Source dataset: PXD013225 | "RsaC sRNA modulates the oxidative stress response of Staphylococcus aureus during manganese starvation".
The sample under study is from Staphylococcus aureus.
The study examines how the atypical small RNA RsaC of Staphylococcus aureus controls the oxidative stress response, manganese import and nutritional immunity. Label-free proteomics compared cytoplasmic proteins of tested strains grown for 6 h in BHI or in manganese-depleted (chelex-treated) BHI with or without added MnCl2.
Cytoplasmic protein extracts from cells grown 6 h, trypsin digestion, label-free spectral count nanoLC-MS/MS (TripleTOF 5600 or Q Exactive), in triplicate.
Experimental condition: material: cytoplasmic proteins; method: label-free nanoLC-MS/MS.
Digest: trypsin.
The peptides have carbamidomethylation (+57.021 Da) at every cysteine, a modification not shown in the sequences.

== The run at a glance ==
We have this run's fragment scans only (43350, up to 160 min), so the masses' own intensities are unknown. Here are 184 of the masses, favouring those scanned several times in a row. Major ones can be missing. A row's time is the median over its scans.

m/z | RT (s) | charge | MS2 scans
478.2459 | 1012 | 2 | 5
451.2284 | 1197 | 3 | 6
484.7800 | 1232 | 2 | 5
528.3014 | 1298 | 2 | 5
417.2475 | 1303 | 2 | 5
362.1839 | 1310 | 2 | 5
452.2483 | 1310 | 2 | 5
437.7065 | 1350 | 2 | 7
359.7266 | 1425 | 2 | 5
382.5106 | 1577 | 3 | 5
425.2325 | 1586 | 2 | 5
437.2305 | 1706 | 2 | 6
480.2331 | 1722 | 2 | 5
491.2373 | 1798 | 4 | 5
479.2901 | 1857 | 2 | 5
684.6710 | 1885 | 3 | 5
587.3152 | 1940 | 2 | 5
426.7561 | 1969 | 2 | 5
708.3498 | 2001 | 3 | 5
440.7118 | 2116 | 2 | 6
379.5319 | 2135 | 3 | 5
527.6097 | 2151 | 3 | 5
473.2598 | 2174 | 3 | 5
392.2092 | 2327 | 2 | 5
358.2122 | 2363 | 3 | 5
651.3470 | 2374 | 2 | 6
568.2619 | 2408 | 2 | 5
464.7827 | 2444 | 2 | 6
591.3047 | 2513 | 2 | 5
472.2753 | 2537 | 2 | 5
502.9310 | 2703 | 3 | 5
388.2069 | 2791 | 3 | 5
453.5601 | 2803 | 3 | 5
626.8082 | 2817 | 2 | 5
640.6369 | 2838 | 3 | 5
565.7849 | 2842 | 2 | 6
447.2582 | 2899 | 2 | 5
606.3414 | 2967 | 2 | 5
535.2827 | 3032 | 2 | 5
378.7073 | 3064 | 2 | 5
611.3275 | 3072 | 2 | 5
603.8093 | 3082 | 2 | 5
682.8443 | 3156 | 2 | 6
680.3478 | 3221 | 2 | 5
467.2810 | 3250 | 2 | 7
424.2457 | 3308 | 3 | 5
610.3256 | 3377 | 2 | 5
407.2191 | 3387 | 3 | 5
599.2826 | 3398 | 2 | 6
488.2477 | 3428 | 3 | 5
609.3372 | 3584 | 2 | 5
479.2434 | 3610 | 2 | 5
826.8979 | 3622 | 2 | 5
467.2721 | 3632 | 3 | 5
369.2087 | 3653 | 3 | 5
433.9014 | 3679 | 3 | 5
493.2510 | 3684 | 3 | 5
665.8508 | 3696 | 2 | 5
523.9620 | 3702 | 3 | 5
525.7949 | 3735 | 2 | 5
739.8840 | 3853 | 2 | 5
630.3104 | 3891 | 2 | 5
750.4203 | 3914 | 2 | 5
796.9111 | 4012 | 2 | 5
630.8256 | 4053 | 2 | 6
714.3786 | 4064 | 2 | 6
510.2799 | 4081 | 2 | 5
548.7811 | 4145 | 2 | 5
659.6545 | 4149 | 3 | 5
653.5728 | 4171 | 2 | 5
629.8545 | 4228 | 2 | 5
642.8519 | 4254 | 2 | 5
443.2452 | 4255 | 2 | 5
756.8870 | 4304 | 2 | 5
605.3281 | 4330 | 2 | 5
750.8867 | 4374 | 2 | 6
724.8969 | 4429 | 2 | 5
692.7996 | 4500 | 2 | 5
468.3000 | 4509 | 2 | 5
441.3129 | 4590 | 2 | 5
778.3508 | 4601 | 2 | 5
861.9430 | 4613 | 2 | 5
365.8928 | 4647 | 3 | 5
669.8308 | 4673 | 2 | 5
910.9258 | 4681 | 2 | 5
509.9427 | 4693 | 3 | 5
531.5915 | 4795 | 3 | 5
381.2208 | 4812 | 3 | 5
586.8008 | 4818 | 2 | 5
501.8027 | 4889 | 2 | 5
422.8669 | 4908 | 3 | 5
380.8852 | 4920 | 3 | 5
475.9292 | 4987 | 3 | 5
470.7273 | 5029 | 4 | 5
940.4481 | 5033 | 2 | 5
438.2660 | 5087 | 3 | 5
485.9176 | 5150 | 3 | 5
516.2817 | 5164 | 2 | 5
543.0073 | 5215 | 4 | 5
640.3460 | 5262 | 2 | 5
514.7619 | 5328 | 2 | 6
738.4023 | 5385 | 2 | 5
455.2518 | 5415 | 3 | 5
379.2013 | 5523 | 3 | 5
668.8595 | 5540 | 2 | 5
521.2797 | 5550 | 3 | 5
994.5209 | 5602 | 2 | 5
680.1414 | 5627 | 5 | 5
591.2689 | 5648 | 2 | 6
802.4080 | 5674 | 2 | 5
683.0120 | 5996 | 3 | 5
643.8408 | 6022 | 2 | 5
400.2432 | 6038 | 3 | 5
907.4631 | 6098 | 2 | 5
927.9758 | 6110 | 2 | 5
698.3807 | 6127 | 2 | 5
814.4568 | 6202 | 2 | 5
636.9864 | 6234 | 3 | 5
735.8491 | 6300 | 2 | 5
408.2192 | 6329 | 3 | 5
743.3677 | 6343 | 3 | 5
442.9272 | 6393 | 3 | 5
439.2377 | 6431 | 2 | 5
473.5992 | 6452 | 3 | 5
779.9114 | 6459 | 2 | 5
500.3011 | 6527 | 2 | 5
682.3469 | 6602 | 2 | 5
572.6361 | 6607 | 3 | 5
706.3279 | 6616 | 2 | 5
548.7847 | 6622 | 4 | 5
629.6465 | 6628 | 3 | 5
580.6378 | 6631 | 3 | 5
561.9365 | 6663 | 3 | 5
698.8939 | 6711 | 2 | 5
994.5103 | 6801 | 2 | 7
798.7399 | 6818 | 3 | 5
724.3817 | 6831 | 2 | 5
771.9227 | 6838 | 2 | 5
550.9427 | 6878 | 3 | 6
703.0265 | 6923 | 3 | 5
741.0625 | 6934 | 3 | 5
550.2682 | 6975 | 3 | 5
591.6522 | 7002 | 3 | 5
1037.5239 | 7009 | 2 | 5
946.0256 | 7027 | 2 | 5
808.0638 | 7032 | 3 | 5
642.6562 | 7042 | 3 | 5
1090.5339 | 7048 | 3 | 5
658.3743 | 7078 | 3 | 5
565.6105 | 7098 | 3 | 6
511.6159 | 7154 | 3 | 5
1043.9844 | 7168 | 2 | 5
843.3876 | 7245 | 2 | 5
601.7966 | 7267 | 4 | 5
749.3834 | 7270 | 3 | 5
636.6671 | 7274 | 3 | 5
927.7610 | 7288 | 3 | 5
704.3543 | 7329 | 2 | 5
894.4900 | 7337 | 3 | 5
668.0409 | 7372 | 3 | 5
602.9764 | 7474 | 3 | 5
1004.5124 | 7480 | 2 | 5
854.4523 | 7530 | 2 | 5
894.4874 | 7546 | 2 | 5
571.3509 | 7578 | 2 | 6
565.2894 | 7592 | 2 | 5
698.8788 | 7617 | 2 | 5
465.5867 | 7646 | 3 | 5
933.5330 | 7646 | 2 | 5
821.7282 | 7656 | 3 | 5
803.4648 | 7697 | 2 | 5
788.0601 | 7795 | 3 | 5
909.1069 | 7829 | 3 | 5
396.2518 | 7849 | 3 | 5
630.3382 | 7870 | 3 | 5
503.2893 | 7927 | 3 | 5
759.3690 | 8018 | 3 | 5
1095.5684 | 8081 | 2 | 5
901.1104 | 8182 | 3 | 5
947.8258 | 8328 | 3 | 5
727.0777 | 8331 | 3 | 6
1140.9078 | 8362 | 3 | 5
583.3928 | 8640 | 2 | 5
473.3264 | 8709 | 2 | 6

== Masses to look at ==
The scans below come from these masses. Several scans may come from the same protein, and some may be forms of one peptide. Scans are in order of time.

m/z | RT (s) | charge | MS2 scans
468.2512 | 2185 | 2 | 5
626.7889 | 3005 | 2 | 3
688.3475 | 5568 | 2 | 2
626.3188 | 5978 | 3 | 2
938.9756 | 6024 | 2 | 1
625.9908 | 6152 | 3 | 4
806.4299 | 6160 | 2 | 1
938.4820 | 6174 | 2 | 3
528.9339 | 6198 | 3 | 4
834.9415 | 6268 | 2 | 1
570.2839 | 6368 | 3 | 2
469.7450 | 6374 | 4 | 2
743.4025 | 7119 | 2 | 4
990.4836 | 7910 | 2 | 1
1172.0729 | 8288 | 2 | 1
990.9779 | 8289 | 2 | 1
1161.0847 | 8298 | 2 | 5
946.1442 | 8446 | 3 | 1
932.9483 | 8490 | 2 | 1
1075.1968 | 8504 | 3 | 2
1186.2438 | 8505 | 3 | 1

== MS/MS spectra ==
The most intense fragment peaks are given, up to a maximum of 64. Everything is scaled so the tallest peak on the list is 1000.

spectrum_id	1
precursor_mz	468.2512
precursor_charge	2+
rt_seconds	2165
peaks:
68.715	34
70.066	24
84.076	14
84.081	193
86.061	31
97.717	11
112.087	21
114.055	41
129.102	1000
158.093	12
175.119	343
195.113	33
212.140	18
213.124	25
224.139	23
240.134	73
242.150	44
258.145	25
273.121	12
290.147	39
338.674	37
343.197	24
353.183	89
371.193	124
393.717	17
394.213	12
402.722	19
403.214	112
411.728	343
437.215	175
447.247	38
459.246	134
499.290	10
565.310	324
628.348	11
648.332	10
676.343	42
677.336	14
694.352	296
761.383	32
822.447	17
Candidate: (+42.01)-AKEKFDR, probability 0.99
Source protein: Elongation factor Tu (tuf, P64028)
Marked peaks:
y6++: 411.728
y1: 175.119
y4: 565.310
y5: 694.352
imm. K-NH3: 84.081
y3: 437.215
precursor-H2O++: 459.246
b3: 371.193
y6-NH3++: 403.214
b3-H2O: 353.183
internal-KE-H2O: 240.134
b2: 242.150
y5-H2O: 676.343
b1: 114.055
y2: 290.147
y5-H2O++: 338.674
b6: 761.383
a1: 86.061
internal-KE: 258.145
a3: 343.197
b2-H2O: 224.139
imm. R-NH3: 112.087
y6-H2O++: 402.722
y6: 822.447
y2-NH3: 273.121
y1-NH3: 158.093
b5-H2O: 628.348
b4: 499.290

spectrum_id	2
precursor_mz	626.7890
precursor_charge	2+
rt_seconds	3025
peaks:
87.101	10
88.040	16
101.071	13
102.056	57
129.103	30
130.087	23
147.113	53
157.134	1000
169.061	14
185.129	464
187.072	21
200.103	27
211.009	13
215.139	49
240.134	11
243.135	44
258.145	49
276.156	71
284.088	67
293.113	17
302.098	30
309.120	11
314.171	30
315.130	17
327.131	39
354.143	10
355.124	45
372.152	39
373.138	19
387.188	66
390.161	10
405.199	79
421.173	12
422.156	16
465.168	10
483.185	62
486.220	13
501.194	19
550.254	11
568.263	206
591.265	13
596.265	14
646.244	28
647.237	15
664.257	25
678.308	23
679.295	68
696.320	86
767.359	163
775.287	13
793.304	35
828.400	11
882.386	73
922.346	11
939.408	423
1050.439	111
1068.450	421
Candidate: ALEGDAQYEEK, probability 0.99
Source protein: Elongation factor Tu (tuf, P64028)
Marked peaks:
a2: 157.134
b2: 185.129
y8: 939.408
y9: 1068.450
y4: 568.263
y6: 767.359
y9-H2O: 1050.439
y5: 696.320
y3: 405.199
y7: 882.386
y2: 276.156
y5-NH3: 679.295
internal-EGD-H2O: 284.088
y3-H2O: 387.188
imm. E: 102.056
y1: 147.113
internal-LE-CO: 215.139
y2-H2O: 258.145
internal-LE: 243.135
internal-GDAQ: 372.152
y1-H2O: 129.103
b3: 314.171
internal-EGD: 302.098
internal-AQ: 200.103
y5-H2O: 678.308
y1-NH3: 130.087
internal-EG: 187.072
internal-EGDA: 373.138
internal-DAQ: 315.130
internal-YE: 293.113
internal-YEE: 422.156
imm. D: 88.040
internal-EG-H2O: 169.061
imm. Q: 101.071
b5: 486.220
y10++: 591.265
internal-QYE: 421.173
y4-H2O: 550.254

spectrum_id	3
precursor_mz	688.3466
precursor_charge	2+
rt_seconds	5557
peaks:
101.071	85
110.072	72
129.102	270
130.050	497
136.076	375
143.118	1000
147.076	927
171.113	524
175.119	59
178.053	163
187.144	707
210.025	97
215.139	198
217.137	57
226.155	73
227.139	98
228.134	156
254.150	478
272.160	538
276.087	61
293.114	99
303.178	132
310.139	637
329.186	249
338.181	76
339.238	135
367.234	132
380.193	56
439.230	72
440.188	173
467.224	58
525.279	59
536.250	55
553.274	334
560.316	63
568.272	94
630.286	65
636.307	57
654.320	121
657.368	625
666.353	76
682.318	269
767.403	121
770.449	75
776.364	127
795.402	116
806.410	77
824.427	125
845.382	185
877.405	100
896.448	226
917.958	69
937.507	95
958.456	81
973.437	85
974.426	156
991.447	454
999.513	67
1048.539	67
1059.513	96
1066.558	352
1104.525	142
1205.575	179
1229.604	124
Candidate: GITINTSHIEYQ, probability 0.99
Source protein: Elongation factor Tu (tuf, P64028)
Marked peaks:
a2: 143.118
y1: 147.076
internal-IT-CO: 187.144
y2: 310.139
b3: 272.160
b2: 171.113
y1-NH3: 130.050
b3-H2O: 254.150
y8: 991.447
imm. Y: 136.076
b10: 1066.558
internal-IT: 215.139
y10: 1205.575
internal-NTSH: 440.188
internal-IN: 228.134
y8-NH3: 974.426
y9: 1104.525
b4-H2O: 367.234
y6: 776.364
b8: 824.427
b11: 1229.604
y7: 877.405
y2-NH3: 293.114
b9: 937.507
y8-H2O: 973.437
imm. Q: 101.071
b8-H2O: 806.410
internal-SHI: 338.181
internal-TSHI: 439.230
imm. H: 110.072
b10-H2O: 1048.539
internal-SHIE: 467.224
internal-HIE: 380.193

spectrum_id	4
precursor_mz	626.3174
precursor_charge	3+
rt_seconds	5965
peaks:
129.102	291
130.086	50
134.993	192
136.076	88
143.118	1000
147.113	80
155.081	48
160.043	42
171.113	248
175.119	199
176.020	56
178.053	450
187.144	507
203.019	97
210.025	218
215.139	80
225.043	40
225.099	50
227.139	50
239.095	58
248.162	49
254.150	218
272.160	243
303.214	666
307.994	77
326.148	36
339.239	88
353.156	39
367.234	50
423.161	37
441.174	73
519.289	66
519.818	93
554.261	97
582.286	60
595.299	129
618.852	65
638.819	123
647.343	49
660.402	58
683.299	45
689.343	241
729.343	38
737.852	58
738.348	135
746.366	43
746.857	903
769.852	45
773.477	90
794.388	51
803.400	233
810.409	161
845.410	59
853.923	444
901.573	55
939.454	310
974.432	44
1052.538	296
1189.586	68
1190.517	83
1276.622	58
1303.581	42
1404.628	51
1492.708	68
Compared with scan 3, this peptide measures about 501.25 Da heavier. Shared peaks include scan 3's b2 and b3. Shifted by that mass: that scan's y8 to 1492.708 (y12 here).
Candidate: GITIN(+0.98)TSHIEYQTDKR, probability 0.99
Source protein: Elongation factor Tu (tuf, P64028)
Marked peaks:
a2: 143.118
y12++: 746.857
y2: 303.214
internal-IT-CO: 187.144
y14++: 853.923
y7: 939.454
y8: 1052.538
b2: 171.113
b3: 272.160
y11++: 689.343
y13++: 803.400
b3-H2O: 254.150
y1: 175.119
y6: 810.409
y12-NH3++: 738.348
y9++: 595.299
y10++: 638.819
imm. Y: 136.076
internal-IT: 215.139
internal-N(+0.98)TSH: 441.174
y12: 1492.708
y9: 1189.586
y4: 519.289
y14-NH3++: 845.410
y12-H2O++: 737.852
y10: 1276.622
y13-H2O++: 794.388
internal-SH: 225.099
b4-H2O: 367.234
y5: 647.343
internal-TSH: 326.148

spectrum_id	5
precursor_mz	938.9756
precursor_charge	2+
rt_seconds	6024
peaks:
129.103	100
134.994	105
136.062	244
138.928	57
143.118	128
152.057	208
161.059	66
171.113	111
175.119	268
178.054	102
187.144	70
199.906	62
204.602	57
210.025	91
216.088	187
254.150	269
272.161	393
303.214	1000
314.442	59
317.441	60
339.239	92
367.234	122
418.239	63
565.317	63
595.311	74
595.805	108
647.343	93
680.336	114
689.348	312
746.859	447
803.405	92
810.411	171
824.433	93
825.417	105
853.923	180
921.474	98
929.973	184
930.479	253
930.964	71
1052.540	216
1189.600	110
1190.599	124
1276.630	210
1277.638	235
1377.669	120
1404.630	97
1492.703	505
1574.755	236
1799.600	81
The same neutral mass as scan 4, in a different charge state. The peaks in common include scan 4's y9, y9++, y10, y11++, y12, y12++, y13++ and y14++.
Candidate: GITIN(+0.98)TSHIEYQTDKR, probability 0.99
Source protein: Elongation factor Tu (tuf, P64028)
Marked peaks:
y2: 303.214
y12: 1492.703
y12++: 746.859
b3: 272.161
y11++: 689.348
b3-H2O: 254.150
y1: 175.119
precursor-H2O++ isotope: 930.479
b14: 1574.755
y10 isotope: 1277.638
y8: 1052.540
y10: 1276.630
precursor-H2O++: 929.973
y14++: 853.923
y6: 810.411
a2: 143.118
y9 isotope: 1190.599
b4-H2O: 367.234
y11: 1377.669
y11-H2O++: 680.336
b2: 171.113
y9: 1189.600
b8: 825.417
b9-NH3: 921.474
y5: 647.343
y13++: 803.405
y9++: 595.311
y3: 418.239

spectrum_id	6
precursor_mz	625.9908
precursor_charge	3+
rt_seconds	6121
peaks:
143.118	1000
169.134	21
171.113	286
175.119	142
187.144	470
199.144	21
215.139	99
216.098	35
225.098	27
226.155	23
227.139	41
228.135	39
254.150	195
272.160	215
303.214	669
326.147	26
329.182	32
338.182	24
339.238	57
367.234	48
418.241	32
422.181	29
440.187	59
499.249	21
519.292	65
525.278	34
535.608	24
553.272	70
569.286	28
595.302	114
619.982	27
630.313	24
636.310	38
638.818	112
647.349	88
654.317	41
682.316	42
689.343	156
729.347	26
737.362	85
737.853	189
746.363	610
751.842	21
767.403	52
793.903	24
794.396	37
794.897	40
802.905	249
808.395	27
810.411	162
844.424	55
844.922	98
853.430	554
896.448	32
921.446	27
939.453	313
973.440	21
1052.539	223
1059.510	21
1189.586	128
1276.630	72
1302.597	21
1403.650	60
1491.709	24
Against scan 4, the neutral mass is about 0.98 Da lighter. The peaks in common include scan 4's y6, y7, y8, y9, y9++, y10, y10++ and y11++. Shifted by that mass, divided by the ion's charge: scan 4's y12 to 1491.709, y12++ to 746.363, y13++ to 802.905, y14++ to 853.430.
Candidate: GITINTSHIEYQTDKR, probability 0.99
Source protein: Elongation factor Tu (tuf, P64028)
Marked peaks:
a2: 143.118
y2: 303.214
y12++: 746.363
y14++: 853.430
internal-IT-CO: 187.144
y7: 939.453
b2: 171.113
y13++: 802.905
y8: 1052.539
b3: 272.160
b3-H2O: 254.150
y12-NH3++: 737.853
y6: 810.411
y11++: 689.343
y1: 175.119
y9: 1189.586
y9++: 595.302
y10++: 638.818
internal-IT: 215.139
y14-NH3++: 844.922
y5: 647.349
y12-H2O++: 737.362
y10: 1276.630
y4: 519.292
internal-NTSH: 440.187
y14-H2O++: 844.424
b4-H2O: 367.234
y13-NH3++ isotope: 794.897
internal-IN: 228.135
y13-NH3++: 794.396
internal-NT: 216.098
internal-TIN: 329.182
y3: 418.241
y14+++: 569.286
precursor-H2O+++: 619.982
y7-H2O: 921.446
internal-SH: 225.098
internal-TSH: 326.147
internal-SHI: 338.182
y12: 1491.709
y13+++: 535.608
y13-H2O++: 793.903

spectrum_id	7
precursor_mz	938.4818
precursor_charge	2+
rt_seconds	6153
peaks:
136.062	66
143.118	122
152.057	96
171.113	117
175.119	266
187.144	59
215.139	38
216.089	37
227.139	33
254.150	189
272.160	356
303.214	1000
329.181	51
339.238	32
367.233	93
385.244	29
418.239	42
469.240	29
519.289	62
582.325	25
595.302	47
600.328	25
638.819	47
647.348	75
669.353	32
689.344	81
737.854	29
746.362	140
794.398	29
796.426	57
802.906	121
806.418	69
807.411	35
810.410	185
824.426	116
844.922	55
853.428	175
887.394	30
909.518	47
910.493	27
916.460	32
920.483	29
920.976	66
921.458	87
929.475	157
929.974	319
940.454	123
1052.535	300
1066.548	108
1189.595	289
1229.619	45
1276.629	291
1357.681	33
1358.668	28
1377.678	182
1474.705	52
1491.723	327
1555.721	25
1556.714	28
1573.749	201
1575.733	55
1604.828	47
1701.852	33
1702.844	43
The same neutral mass as scan 6, in a different charge state. Recurring here: that scan's y9++, y10, y10++, y11++, y12, y12++, y13++ and y14++.
Candidate: GITINTSHIEYQTDKR, probability 0.99
Source protein: Elongation factor Tu (tuf, P64028)
Marked peaks:
y2: 303.214
b3: 272.160
y12: 1491.723
precursor-NH3++: 929.974
y8: 1052.535
y10: 1276.629
y9: 1189.595
y1: 175.119
b14: 1573.749
b3-H2O: 254.150
y6: 810.410
y11: 1377.678
y14++: 853.428
precursor-H2O++: 929.475
y12++: 746.362
a2: 143.118
y13++: 802.906
b2: 171.113
b8: 824.426
b10: 1066.548
b4-H2O: 367.233
y11++: 689.344
y5: 647.348
b8-H2O: 806.418
y4: 519.289
internal-IT-CO: 187.144
a8: 796.426
y14-NH3++: 844.922
y12-NH3: 1474.705
internal-TIN: 329.181
y9++: 595.302
y10++: 638.819
b11: 1229.619
b15 isotope: 1702.844
y3: 418.239
internal-IT: 215.139
b15: 1701.852
b12: 1357.681
b7-H2O: 669.353
y13-NH3++: 794.398
b9-NH3: 920.483
y12-NH3++: 737.854
b4: 385.244
b14-NH3: 1556.714
b6-H2O: 582.325

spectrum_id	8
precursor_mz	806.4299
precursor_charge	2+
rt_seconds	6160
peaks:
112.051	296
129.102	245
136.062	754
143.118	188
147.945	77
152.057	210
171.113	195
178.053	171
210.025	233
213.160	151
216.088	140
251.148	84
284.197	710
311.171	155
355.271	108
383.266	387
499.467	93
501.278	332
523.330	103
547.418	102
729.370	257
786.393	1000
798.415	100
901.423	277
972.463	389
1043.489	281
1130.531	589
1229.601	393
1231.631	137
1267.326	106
Candidate: GILVVSAADGPMPQTR, probability 0.99
Source protein: Elongation factor Tu (tuf, P64028)
Marked peaks:
y7: 786.393
b3: 284.197
y11: 1130.531
y12: 1229.601
y9: 972.463
b4: 383.266
y4: 501.278
y10: 1043.489
y8: 901.423
y6: 729.370
b2: 171.113
a2: 143.118
internal-LV: 213.160
a4: 355.271

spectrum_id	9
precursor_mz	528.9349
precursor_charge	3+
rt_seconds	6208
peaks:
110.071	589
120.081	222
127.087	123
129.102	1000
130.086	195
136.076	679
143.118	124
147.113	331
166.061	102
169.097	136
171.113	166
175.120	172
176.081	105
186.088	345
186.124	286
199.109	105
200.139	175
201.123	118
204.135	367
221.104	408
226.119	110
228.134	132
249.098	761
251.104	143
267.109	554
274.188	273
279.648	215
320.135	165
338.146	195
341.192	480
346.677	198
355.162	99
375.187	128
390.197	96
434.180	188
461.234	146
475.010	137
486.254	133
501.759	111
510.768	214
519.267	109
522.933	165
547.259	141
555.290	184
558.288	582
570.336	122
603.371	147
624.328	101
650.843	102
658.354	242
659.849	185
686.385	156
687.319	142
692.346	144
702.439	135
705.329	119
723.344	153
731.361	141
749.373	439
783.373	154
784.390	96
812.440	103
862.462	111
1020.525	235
Candidate: EHANIGTIGHVDHGK, probability 0.99
Source protein: Elongation factor Tu (tuf, P64028)
Marked peaks:
y1-H2O: 129.102
b2-H2O: 249.098
imm. H: 110.071
b2: 267.109
y3: 341.192
y7: 749.373
y2: 204.135
internal-AN: 186.088
y1: 147.113
y2-H2O: 186.124
y10: 1020.525
y10++: 510.768
y6++: 346.677
y1-NH3: 130.086
b3: 338.146
b4-H2O: 434.180
y13++: 659.849
y5: 555.290
internal-NI-CO: 200.139
internal-IG: 171.113
precursor-H2O+++: 522.933
b3-H2O: 320.135
b7: 723.344
y6: 692.346
b5-H2O: 547.259
y7-H2O: 731.361
internal-NI: 228.134
y7++: 375.187
internal-IG-CO: 143.118
b7-H2O: 705.329
y8: 862.462
y10-H2O++: 501.759
y13-H2O++: 650.843
y12++: 624.328

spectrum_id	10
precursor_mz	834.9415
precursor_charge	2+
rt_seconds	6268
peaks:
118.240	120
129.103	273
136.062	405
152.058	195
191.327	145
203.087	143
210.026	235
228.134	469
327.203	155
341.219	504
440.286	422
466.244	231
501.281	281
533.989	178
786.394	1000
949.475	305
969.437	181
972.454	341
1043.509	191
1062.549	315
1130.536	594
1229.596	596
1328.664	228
Compared with scan 8, the neutral mass is about 57.02 Da heavier. The peaks in common include that scan's y4, y7, y9, y10, y11 and y12. Shifted by that mass: scan 8's b2 to 228.134 (b3 here), b3 to 341.219 (b4 here), b4 to 440.286 (b5 here).
Candidate: GGILVVSAADGPMPQTR, probability 0.99
Source protein: Elongation factor Tu (tuf, P64028)
Marked peaks:
y7: 786.394
y12: 1229.596
y11: 1130.536
b4: 341.219
b3: 228.134
b5: 440.286
y9: 972.454
y4: 501.281
y13: 1328.664
y10: 1043.509

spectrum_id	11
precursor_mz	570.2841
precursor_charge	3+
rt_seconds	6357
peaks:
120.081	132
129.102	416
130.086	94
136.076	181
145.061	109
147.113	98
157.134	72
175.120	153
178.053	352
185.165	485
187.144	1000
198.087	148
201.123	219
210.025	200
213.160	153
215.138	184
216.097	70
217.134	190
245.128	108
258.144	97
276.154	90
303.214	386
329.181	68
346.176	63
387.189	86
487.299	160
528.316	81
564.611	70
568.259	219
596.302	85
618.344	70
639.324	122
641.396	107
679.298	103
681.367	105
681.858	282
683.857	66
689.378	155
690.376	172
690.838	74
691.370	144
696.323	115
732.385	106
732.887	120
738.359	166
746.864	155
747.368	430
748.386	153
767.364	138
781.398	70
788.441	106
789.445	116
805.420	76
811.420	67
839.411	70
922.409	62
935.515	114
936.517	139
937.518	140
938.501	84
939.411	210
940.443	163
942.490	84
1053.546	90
Relative to scan 2, the neutral mass is about 456.27 Da heavier. Shared peaks include that scan's y1, y2, y4, y5, y6 and y8. Shifted by that mass: scan 2's b2 to 641.396 (b7 here), b5 to 942.490 (b10 here).
Candidate: GSALKALEGDAQYEEK, probability 0.99
Source protein: Elongation factor Tu (tuf, P64028)
Marked peaks:
y13++: 747.368
y1-H2O: 129.102
y4: 568.259
y8: 939.411
imm. Y: 136.076
y13-H2O++: 738.359
b3-H2O: 198.087
y6: 767.364
y5: 696.323
b2: 145.061
b7: 641.396
y5-NH3: 679.298
y1: 147.113
y2-H2O: 258.144
y1-NH3: 130.086
y2: 276.154
y3-H2O: 387.189
b10: 942.490
b6: 528.316
y12++: 690.838
precursor-NH3+++: 564.611
b3: 216.097
b4: 329.181

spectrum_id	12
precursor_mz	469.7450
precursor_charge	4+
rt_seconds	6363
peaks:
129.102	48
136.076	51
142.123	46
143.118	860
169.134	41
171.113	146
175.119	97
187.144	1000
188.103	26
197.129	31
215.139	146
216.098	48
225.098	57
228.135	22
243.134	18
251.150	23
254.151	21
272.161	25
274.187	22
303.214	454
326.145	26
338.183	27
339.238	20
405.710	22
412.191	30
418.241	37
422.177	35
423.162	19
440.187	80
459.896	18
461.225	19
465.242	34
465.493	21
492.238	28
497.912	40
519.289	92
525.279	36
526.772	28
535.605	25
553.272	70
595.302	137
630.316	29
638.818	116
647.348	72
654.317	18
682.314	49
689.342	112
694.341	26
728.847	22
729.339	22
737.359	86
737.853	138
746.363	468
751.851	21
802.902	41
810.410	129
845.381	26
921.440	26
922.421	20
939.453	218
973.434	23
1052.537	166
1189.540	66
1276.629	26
Same neutral mass as scan 6, in a different charge state, but 4 min later. Recurring here: scan 6's y8, y9++, y10, y10++, y11++, y12++, y13++ and y13+++.
Candidate: GITINTSHIEYQTDKR, probability 0.99
Source protein: Elongation factor Tu (tuf, P64028)
Marked peaks:
internal-IT-CO: 187.144
a2: 143.118
y12++: 746.363
y2: 303.214
y7: 939.453
y8: 1052.537
b2: 171.113
internal-IT: 215.139
y12-NH3++: 737.853
y9++: 595.302
y6: 810.410
y10++: 638.818
y11++: 689.342
y1: 175.119
y4: 519.289
y12-H2O++: 737.359
internal-NTSH: 440.187
y5: 647.348
internal-SH: 225.098
imm. Y: 136.076
internal-NT: 216.098
y13++: 802.902
y12+++: 497.912
y3: 418.241
precursor-H2O++++: 465.242
internal-IT-H2O: 197.129
y5-NH3: 630.316
y8++: 526.772
internal-SHI: 338.183
internal-NT-CO: 188.103
internal-TSH: 326.145
y10: 1276.629
y7-H2O: 921.440
b3: 272.161
y13+++: 535.605
internal-HI: 251.150
internal-IN: 228.135
y6++: 405.710
b3-H2O: 254.151
precursor-NH3++++: 465.493
y7-NH3: 922.421
y7-H2O++: 461.225
internal-IE: 243.134
y11+++: 459.896

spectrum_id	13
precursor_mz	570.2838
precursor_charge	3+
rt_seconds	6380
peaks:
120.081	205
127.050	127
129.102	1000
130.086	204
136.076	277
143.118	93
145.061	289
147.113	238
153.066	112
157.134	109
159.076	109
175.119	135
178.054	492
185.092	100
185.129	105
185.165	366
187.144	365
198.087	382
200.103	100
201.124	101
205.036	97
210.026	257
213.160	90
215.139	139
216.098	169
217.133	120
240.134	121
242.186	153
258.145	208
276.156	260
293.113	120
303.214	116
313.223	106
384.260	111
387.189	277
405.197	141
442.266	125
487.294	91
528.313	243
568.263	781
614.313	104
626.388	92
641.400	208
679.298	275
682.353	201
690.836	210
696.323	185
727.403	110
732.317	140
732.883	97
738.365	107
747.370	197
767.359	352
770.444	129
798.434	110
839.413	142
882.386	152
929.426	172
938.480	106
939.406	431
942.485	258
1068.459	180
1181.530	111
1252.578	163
Same precursor as scan 11 and at about the same time. Recurring here: that scan's y1, y2, y4, y5, y6, y8, y12++ and y13++.
Candidate: GSALKALEGDAQYEEK, probability 0.99
Source protein: Elongation factor Tu (tuf, P64028)
Marked peaks:
y1-H2O: 129.102
y4: 568.263
y8: 939.406
b3-H2O: 198.087
y6: 767.359
b2: 145.061
imm. Y: 136.076
y3-H2O: 387.189
y5-NH3: 679.298
y2: 276.156
b10: 942.485
b6: 528.313
y1: 147.113
y12++: 690.836
y2-H2O: 258.145
b7: 641.400
y1-NH3: 130.086
y13++: 747.370
y5: 696.323
y9: 1068.459
b3: 216.098
y11: 1252.578
internal-LK: 242.186
y7: 882.386
y3: 405.197
b8: 770.444
b2-H2O: 127.050
internal-KALE: 442.266
internal-YE: 293.113
y10: 1181.530
internal-ALKA: 384.260
internal-AL-CO: 157.134
internal-SA: 159.076
y13-H2O++: 738.365
internal-ALK: 313.223
internal-AL: 185.129
internal-AQ: 200.103

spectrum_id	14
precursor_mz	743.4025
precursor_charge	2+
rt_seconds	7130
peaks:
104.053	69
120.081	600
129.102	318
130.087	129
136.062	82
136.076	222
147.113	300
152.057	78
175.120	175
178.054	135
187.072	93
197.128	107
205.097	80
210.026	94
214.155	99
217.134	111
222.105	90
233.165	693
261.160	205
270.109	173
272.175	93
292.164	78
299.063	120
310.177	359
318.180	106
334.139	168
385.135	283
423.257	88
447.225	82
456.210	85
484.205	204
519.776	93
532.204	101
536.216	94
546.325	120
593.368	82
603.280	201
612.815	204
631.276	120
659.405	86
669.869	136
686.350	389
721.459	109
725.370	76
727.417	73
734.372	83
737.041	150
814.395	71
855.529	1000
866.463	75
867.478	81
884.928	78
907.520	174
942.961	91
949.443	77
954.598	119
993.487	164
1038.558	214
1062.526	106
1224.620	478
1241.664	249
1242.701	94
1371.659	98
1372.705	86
Candidate: FPGDDVPVIAGSALK, probability 0.95
Source protein: Elongation factor Tu (tuf, P64028)
Marked peaks:
y9: 855.529
imm. F: 120.081
y1-H2O: 129.102
y1: 147.113
internal-PGDD: 385.135
y13: 1241.664
internal-PGDDV: 484.205
a6: 603.280
internal-PGD: 270.109
y14++: 669.869
y1-NH3: 130.087
y6: 546.325
b6: 631.276
y10: 954.598
a2: 217.134
b5: 532.204
y7: 659.405
Looks chimeric with: IFGEMADKGLIYK (2+), giving b2 261.160, y2 310.177, b3 318.180, b4 447.225, y5 593.368, y6 721.459, y8 907.520, b9 949.443, b10 1062.526

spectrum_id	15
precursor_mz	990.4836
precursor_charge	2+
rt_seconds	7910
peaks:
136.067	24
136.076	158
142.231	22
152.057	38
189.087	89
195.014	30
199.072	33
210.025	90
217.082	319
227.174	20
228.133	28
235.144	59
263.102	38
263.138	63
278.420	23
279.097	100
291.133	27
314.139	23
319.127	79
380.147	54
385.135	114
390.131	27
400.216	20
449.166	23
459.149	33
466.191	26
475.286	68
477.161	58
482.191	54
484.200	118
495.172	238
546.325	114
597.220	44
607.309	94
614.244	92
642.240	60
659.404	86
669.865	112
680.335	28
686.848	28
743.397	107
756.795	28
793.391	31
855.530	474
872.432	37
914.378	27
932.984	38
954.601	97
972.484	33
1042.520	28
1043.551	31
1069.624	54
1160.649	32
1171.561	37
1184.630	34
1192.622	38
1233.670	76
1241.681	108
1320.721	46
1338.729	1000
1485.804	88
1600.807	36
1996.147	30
Relative to scan 14, the neutral mass is about 494.16 Da heavier. Recurring here: that scan's y6, y7, y9, y10, y13 and y14++.
Candidate: SEYDFPGDDVPVIAGSALK, probability 0.99
Source protein: Elongation factor Tu (tuf, P64028)
Marked peaks:
y14: 1338.729
y9: 855.530
b2: 217.082
b4: 495.172
imm. Y: 136.076
internal-PGDDV: 484.200
internal-PGDD: 385.135
y6: 546.325
y14++: 669.865
y13: 1241.681
y15++: 743.397
internal-YD: 279.097
y10: 954.601
a5: 614.244
a2: 189.087
y15: 1485.804
y7: 659.404
y5: 475.286
b5: 642.240
b4-H2O: 477.161
y11: 1069.624
b3: 380.147
y14-H2O: 1320.721
internal-DF: 263.102
y16: 1600.807
y12: 1184.630
b2-H2O: 199.072

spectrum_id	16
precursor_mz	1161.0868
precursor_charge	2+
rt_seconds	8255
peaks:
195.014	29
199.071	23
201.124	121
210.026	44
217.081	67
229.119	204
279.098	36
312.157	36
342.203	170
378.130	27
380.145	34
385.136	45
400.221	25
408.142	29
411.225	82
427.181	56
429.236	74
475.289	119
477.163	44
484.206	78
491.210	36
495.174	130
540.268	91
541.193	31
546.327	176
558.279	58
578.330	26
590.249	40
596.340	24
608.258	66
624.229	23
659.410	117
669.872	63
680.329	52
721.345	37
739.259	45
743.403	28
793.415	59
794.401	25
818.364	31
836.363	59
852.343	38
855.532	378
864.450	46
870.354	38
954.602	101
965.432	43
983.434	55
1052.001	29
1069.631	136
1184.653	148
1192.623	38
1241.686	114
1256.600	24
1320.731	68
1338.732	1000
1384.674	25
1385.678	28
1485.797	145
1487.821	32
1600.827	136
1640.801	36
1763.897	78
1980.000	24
Compared with scan 15, this peptide measures about 341.21 Da heavier. Shared peaks include scan 15's y11, y12, y13, y14, y14++, y15, y15++ and y16. Shifted by that mass: that scan's b2 to 558.279 (b5 here), b3 to 721.345 (b6 here), b4 to 836.363 (b7 here), b5 to 983.434 (b8 here).
Candidate: DLLSEYDFPGDDVPVIAGSALK, probability 0.99
Source protein: Elongation factor Tu (tuf, P64028)
Marked peaks:
y14: 1338.732
y9: 855.532
b2: 229.119
y6: 546.327
b3: 342.203
y12: 1184.653
y15: 1485.797
y11: 1069.631
y16: 1600.827
internal-SEYD: 495.174
a2: 201.124
y5: 475.289
y7: 659.410
y13: 1241.686
y10: 954.602
b5-H2O: 540.268
b4-H2O: 411.225
internal-PGDDV: 484.206
y17: 1763.897
b4: 429.236
y14-H2O: 1320.731
internal-SE: 217.081
y14++: 669.872
b7: 836.363
b5: 558.279
internal-DDVP: 427.181
b8: 983.434
internal-PGDD: 385.136
b8-H2O: 965.432
b6: 721.345
internal-YD: 279.098
internal-DVP: 312.157
internal-SEY: 380.145
b7-H2O: 818.364
internal-EYD: 408.142
y15++: 743.403
internal-SE-H2O: 199.071

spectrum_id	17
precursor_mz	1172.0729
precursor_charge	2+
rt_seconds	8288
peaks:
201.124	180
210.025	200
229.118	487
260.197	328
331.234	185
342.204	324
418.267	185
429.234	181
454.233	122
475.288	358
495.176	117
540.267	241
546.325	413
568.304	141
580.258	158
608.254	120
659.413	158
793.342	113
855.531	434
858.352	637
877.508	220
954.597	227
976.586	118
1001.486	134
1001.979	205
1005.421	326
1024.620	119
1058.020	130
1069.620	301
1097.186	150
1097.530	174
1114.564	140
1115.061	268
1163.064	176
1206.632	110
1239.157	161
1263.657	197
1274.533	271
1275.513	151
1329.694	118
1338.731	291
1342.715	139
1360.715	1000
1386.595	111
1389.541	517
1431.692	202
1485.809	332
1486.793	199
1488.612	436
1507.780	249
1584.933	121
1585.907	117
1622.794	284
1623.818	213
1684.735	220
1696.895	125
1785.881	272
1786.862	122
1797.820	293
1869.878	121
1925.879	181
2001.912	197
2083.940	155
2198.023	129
Compared with scan 16, this peptide measures about 21.97 Da heavier. Shared peaks include scan 16's b3, b4, y5, y6, y7, y9, y10 and y11. Moved by the same mass: that scan's y12 to 1206.632, y13 to 1263.657, y14 to 1360.715, y15 to 1507.780, y16 to 1622.794.
Candidate: DLLSEYDFPGDDVPVIAGSALK + a sodium ion in place of a proton (+21.982 Da) (site open), probability 0.90
Source protein: Elongation factor Tu (tuf, P64028)
Marked peaks:
y14: 1360.715
b12: 1389.541
b2: 229.118
b13: 1488.612
y9: 855.531
y6: 546.325
y5: 475.288
y2: 260.197
b3: 342.204
y11: 1069.620
b16: 1797.820
y16: 1622.794
y17: 1785.881
b11: 1274.533
y21++ isotope: 1115.061
y15: 1507.780
b5-H2O: 540.267
y10: 954.597
b15: 1684.735
y19++ isotope: 1001.979
y13: 1263.657
y3: 331.234
y4: 418.267
b18: 1925.879
b4: 429.234
a2: 201.124
precursor-H2O++: 1163.064
y7: 659.413
b20: 2083.940
y21++: 1114.564
y14-H2O: 1342.715
y19++: 1001.486
y20++: 1058.020
internal-SEYD: 495.176
y12: 1206.632

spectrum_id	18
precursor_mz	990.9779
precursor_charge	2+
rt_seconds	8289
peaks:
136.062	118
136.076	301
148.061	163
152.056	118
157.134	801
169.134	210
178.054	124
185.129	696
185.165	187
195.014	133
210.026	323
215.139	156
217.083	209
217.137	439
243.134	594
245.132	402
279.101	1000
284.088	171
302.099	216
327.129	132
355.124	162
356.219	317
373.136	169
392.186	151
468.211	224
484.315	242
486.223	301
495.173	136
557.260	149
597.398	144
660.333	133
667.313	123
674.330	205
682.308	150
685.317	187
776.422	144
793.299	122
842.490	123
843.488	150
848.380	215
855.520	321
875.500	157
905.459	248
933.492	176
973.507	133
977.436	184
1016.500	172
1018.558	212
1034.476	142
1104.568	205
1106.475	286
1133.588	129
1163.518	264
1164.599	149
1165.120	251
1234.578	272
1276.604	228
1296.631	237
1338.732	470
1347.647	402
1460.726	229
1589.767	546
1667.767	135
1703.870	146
Relative to scan 2, this peptide measures about 728.38 Da heavier. The peaks in common include that scan's b2 and b5. Shifted by that mass: scan 2's y1 to 875.500 (y7 here), y3 to 1133.588 (y9 here), y4 to 1296.631 (y10 here), y8 to 1667.767 (y14 here).
Candidate: ALEGDAQYEEKILELME, probability 0.99
Source protein: Elongation factor Tu (tuf, P64028)
Marked peaks:
y2: 279.101
a2: 157.134
b2: 185.129
internal-LE: 243.134
b14: 1589.767
internal-LM-CO: 217.137
internal-LM: 245.132
b12: 1347.647
internal-ILE: 356.219
imm. Y: 136.076
b5: 486.223
b10: 1106.475
b11: 1234.578
internal-EKIL: 484.315
y10: 1296.631
b13: 1460.726
b5-H2O: 468.211
internal-EGD: 302.099
b8: 848.380
b12++: 674.330
b7: 685.317
b9: 977.436
internal-EGD-H2O: 284.088
internal-EGDA: 373.136
y1: 148.061
y7: 875.500
internal-LE-CO: 215.139
y3: 392.186
b6: 557.260
y14: 1667.767
y9: 1133.588
b7-H2O: 667.313

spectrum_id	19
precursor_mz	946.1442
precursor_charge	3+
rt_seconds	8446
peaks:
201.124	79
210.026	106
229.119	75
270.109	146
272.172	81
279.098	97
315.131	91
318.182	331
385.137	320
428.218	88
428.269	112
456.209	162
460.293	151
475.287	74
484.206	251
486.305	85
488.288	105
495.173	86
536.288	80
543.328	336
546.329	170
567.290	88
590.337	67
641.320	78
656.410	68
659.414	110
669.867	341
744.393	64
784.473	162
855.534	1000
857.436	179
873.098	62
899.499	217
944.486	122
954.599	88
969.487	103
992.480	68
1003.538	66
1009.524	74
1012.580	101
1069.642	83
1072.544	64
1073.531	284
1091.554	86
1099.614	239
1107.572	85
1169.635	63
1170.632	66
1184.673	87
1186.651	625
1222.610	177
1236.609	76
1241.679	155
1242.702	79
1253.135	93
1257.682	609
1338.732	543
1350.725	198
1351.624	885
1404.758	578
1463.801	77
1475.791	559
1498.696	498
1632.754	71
Compared with scan 16, this peptide measures about 515.25 Da heavier. Shared peaks include scan 16's y7, y9, y10, y11, y12, y13, y14 and y14++. Moved by the same mass: that scan's b4 to 944.486 (b8 here), b5 to 1073.531 (b9 here), b6 to 1236.609 (b10 here), b7 to 1351.624 (b11 here), b8 to 1498.696 (b12 here).
Candidate: MEVRDLLSEYDFPGDDVPVIAGSALK, probability 0.99
Source protein: Elongation factor Tu (tuf, P64028)
Marked peaks:
y9: 855.534
b11: 1351.624
y14: 1338.732
b12: 1498.696
y14++: 669.867
internal-PGDD: 385.137
b9: 1073.531
internal-PGDDV: 484.206
y6: 546.329
y13: 1241.679
internal-PGD: 270.109
b8: 944.486
y9++: 428.269
y7: 659.414
y10: 954.599
y12: 1184.673
internal-SEYD: 495.173
y11: 1069.642
y4-NH3++: 201.124
b10: 1236.609
y5: 475.287

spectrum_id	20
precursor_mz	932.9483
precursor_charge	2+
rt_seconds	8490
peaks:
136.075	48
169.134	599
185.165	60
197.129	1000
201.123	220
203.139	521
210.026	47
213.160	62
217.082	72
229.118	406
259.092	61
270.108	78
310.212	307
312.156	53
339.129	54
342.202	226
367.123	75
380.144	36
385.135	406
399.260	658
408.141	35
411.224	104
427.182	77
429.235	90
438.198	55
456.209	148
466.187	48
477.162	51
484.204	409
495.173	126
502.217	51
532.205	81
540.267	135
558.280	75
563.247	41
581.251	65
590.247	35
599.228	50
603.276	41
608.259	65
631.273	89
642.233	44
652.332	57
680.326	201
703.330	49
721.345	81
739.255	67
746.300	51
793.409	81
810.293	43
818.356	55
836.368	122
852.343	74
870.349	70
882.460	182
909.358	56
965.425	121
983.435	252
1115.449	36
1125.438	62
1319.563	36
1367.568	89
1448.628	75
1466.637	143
Against scan 16, this peptide measures about 456.28 Da lighter. Shared peaks include scan 16's b2, b3, b4, b5, b6, b7 and b8. Shifted by that mass: that scan's y7 to 203.139 (y2 here), y9 to 399.260 (y4 here), y14 to 882.460 (y9 here).
Candidate: DLLSEYDFPGDDVPVIA, probability 0.99
Source protein: Elongation factor Tu (tuf, P64028)
Marked peaks:
internal-VP: 197.129
y4: 399.260
internal-VP-CO: 169.134
y2: 203.139
internal-PGDDV: 484.204
b2: 229.118
internal-PGDD: 385.135
internal-PVI: 310.212
b8: 983.435
b3: 342.202
a2: 201.123
y9: 882.460
b13: 1466.637
b5-H2O: 540.267
internal-SEYD: 495.173
b7: 836.368
b8-H2O: 965.425
b4-H2O: 411.224
b4: 429.235
b12: 1367.568
b6: 721.345
internal-PGD: 270.108
internal-DDVP: 427.182
b5: 558.280
b13-H2O: 1448.628
internal-SE: 217.082
internal-VI: 213.160
internal-VI-CO: 185.165
b7-H2O: 818.356
internal-DVP: 312.156
b6-H2O: 703.330
imm. Y: 136.075
internal-SEY: 380.144
internal-EYD: 408.141

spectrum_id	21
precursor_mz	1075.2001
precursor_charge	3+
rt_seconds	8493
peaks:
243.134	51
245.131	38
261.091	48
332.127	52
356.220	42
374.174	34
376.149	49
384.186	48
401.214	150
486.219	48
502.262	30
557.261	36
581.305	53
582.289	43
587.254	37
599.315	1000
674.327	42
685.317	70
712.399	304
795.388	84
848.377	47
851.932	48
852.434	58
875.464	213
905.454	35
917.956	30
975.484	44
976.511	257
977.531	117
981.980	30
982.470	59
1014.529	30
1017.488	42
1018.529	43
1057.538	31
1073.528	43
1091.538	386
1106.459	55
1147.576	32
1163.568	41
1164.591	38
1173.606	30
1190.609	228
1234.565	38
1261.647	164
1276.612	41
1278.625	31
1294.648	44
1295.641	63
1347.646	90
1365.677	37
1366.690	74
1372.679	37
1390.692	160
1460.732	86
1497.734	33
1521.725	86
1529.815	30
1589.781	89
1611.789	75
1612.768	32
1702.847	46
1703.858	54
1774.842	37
Compared with scan 18, this peptide measures about 1242.64 Da heavier. The peaks in common include scan 18's b7, b8, b10, b11, b12, b12++, b13 and b14. Moved by the same mass: scan 18's y1 to 1390.692 (y12 here), y2 to 1521.725 (y13 here).
Candidate: ALEGDAQYEEKILELMEAVDTYIPTPER, probability 0.99
Source protein: Elongation factor Tu (tuf, P64028)
Marked peaks:
y5: 599.315
y9: 1091.538
y6: 712.399
y8: 976.511
y10: 1190.609
y7: 875.464
y11: 1261.647
y12: 1390.692
y3: 401.214
b12: 1347.646
b14: 1589.781
b13: 1460.732
y13: 1521.725
b14++: 795.388
b7: 685.317
b15++ isotope: 852.434
b10: 1106.459
b15 isotope: 1703.858
y5-H2O: 581.305
internal-MEA: 332.127
internal-LE: 243.134
y3-NH3: 384.186
b5: 486.219
internal-ME: 261.091
b15++: 851.932
b8: 848.377
b15: 1702.847
y5-NH3: 582.289
y9-H2O: 1073.528
b18++: 1017.488
internal-ILE: 356.220
b12++: 674.327
internal-LM: 245.131
b11: 1234.565
y12-H2O: 1372.679
b6: 557.261
internal-ELM: 374.174
b17++: 981.980
y4: 502.262

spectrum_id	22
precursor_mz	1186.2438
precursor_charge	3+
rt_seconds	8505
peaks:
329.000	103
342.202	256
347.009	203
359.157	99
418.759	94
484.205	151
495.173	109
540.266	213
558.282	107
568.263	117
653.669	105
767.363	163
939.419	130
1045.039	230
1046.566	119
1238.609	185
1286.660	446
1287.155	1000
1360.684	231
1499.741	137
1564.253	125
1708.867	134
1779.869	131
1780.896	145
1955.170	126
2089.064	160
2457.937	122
Candidate: DLLSEYDFPGDDVPVIAGSALKALEGDAQYEEK via the M+2 peak, probability 0.90
Source protein: Elongation factor Tu (tuf, P64028)
Marked peaks:
y25++ isotope: 1287.155
y25++: 1286.660
b3: 342.202
y20++: 1045.039
b5-H2O: 540.266
y6: 767.363
y20: 2089.064
internal-PGDDV: 484.205
y16: 1708.867
y17: 1779.869
y8: 939.419
y4: 568.263
internal-SEYD: 495.173
b5: 558.282

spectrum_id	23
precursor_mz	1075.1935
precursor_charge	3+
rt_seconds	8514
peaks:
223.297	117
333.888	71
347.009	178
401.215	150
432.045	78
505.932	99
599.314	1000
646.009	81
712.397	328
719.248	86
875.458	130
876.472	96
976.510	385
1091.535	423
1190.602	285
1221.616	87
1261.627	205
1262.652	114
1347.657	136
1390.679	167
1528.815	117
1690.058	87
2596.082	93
Same precursor as scan 21 and at about the same time. Recurring here: scan 21's y5, y6, y7, y8, y9, y10, y11 and y12.
Candidate: ALEGDAQYEEKILELMEAVDTYIPTPER, probability 0.90
Source protein: Elongation factor Tu (tuf, P64028)
Marked peaks:
y5: 599.314
y9: 1091.535
y8: 976.510
y6: 712.397
y10: 1190.602
y11: 1261.627
y12: 1390.679
y3: 401.215
b12: 1347.657
y7: 875.458

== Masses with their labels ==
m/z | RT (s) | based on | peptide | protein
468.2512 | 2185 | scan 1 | (+42.01)-AKEKFDR | tuf
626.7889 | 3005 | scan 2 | ALEGDAQYEEK | tuf
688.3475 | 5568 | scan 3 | GITINTSHIEYQ | tuf
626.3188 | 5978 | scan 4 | GITIN(+0.98)TSHIEYQTDKR | tuf
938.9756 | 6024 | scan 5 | GITIN(+0.98)TSHIEYQTDKR | tuf
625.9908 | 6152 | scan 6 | GITINTSHIEYQTDKR | tuf
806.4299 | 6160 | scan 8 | GILVVSAADGPMPQTR | tuf
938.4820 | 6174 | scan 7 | GITINTSHIEYQTDKR | tuf
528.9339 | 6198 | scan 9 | EHANIGTIGHVDHGK | tuf
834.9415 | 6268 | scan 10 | GGILVVSAADGPMPQTR | tuf
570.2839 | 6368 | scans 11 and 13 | GSALKALEGDAQYEEK | tuf
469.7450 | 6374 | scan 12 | GITINTSHIEYQTDKR | tuf
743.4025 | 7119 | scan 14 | FPGDDVPVIAGSALK | tuf
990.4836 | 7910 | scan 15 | SEYDFPGDDVPVIAGSALK | tuf
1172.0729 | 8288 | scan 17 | DLLSEYDFPGDDVPVIAGSALK with a sodium ion in place of a proton (+21.982 Da); the site is not settled | tuf
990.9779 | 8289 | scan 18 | ALEGDAQYEEKILELME | tuf
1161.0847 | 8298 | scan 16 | DLLSEYDFPGDDVPVIAGSALK | tuf
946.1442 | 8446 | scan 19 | MEVRDLLSEYDFPGDDVPVIAGSALK | tuf
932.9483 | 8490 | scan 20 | DLLSEYDFPGDDVPVIA | tuf
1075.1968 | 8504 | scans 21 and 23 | ALEGDAQYEEKILELMEAVDTYIPTPER | tuf
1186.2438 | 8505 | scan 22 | DLLSEYDFPGDDVPVIAGSALKALEGDAQYEEK via the M+2 peak | tuf

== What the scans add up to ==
- Scans 1, 2, 3, 4, 5, 6, 7, 8, 9, 10, 11, 12, 13, 14, 15, 16, 17, 18, 19, 20, 21, 22 and 23: 16 peptides of Elongation factor Tu (tuf, P64028). These scans cover residues 2-8, 11-25, 60-75, 101-117 and 152-205 of its 394 residues.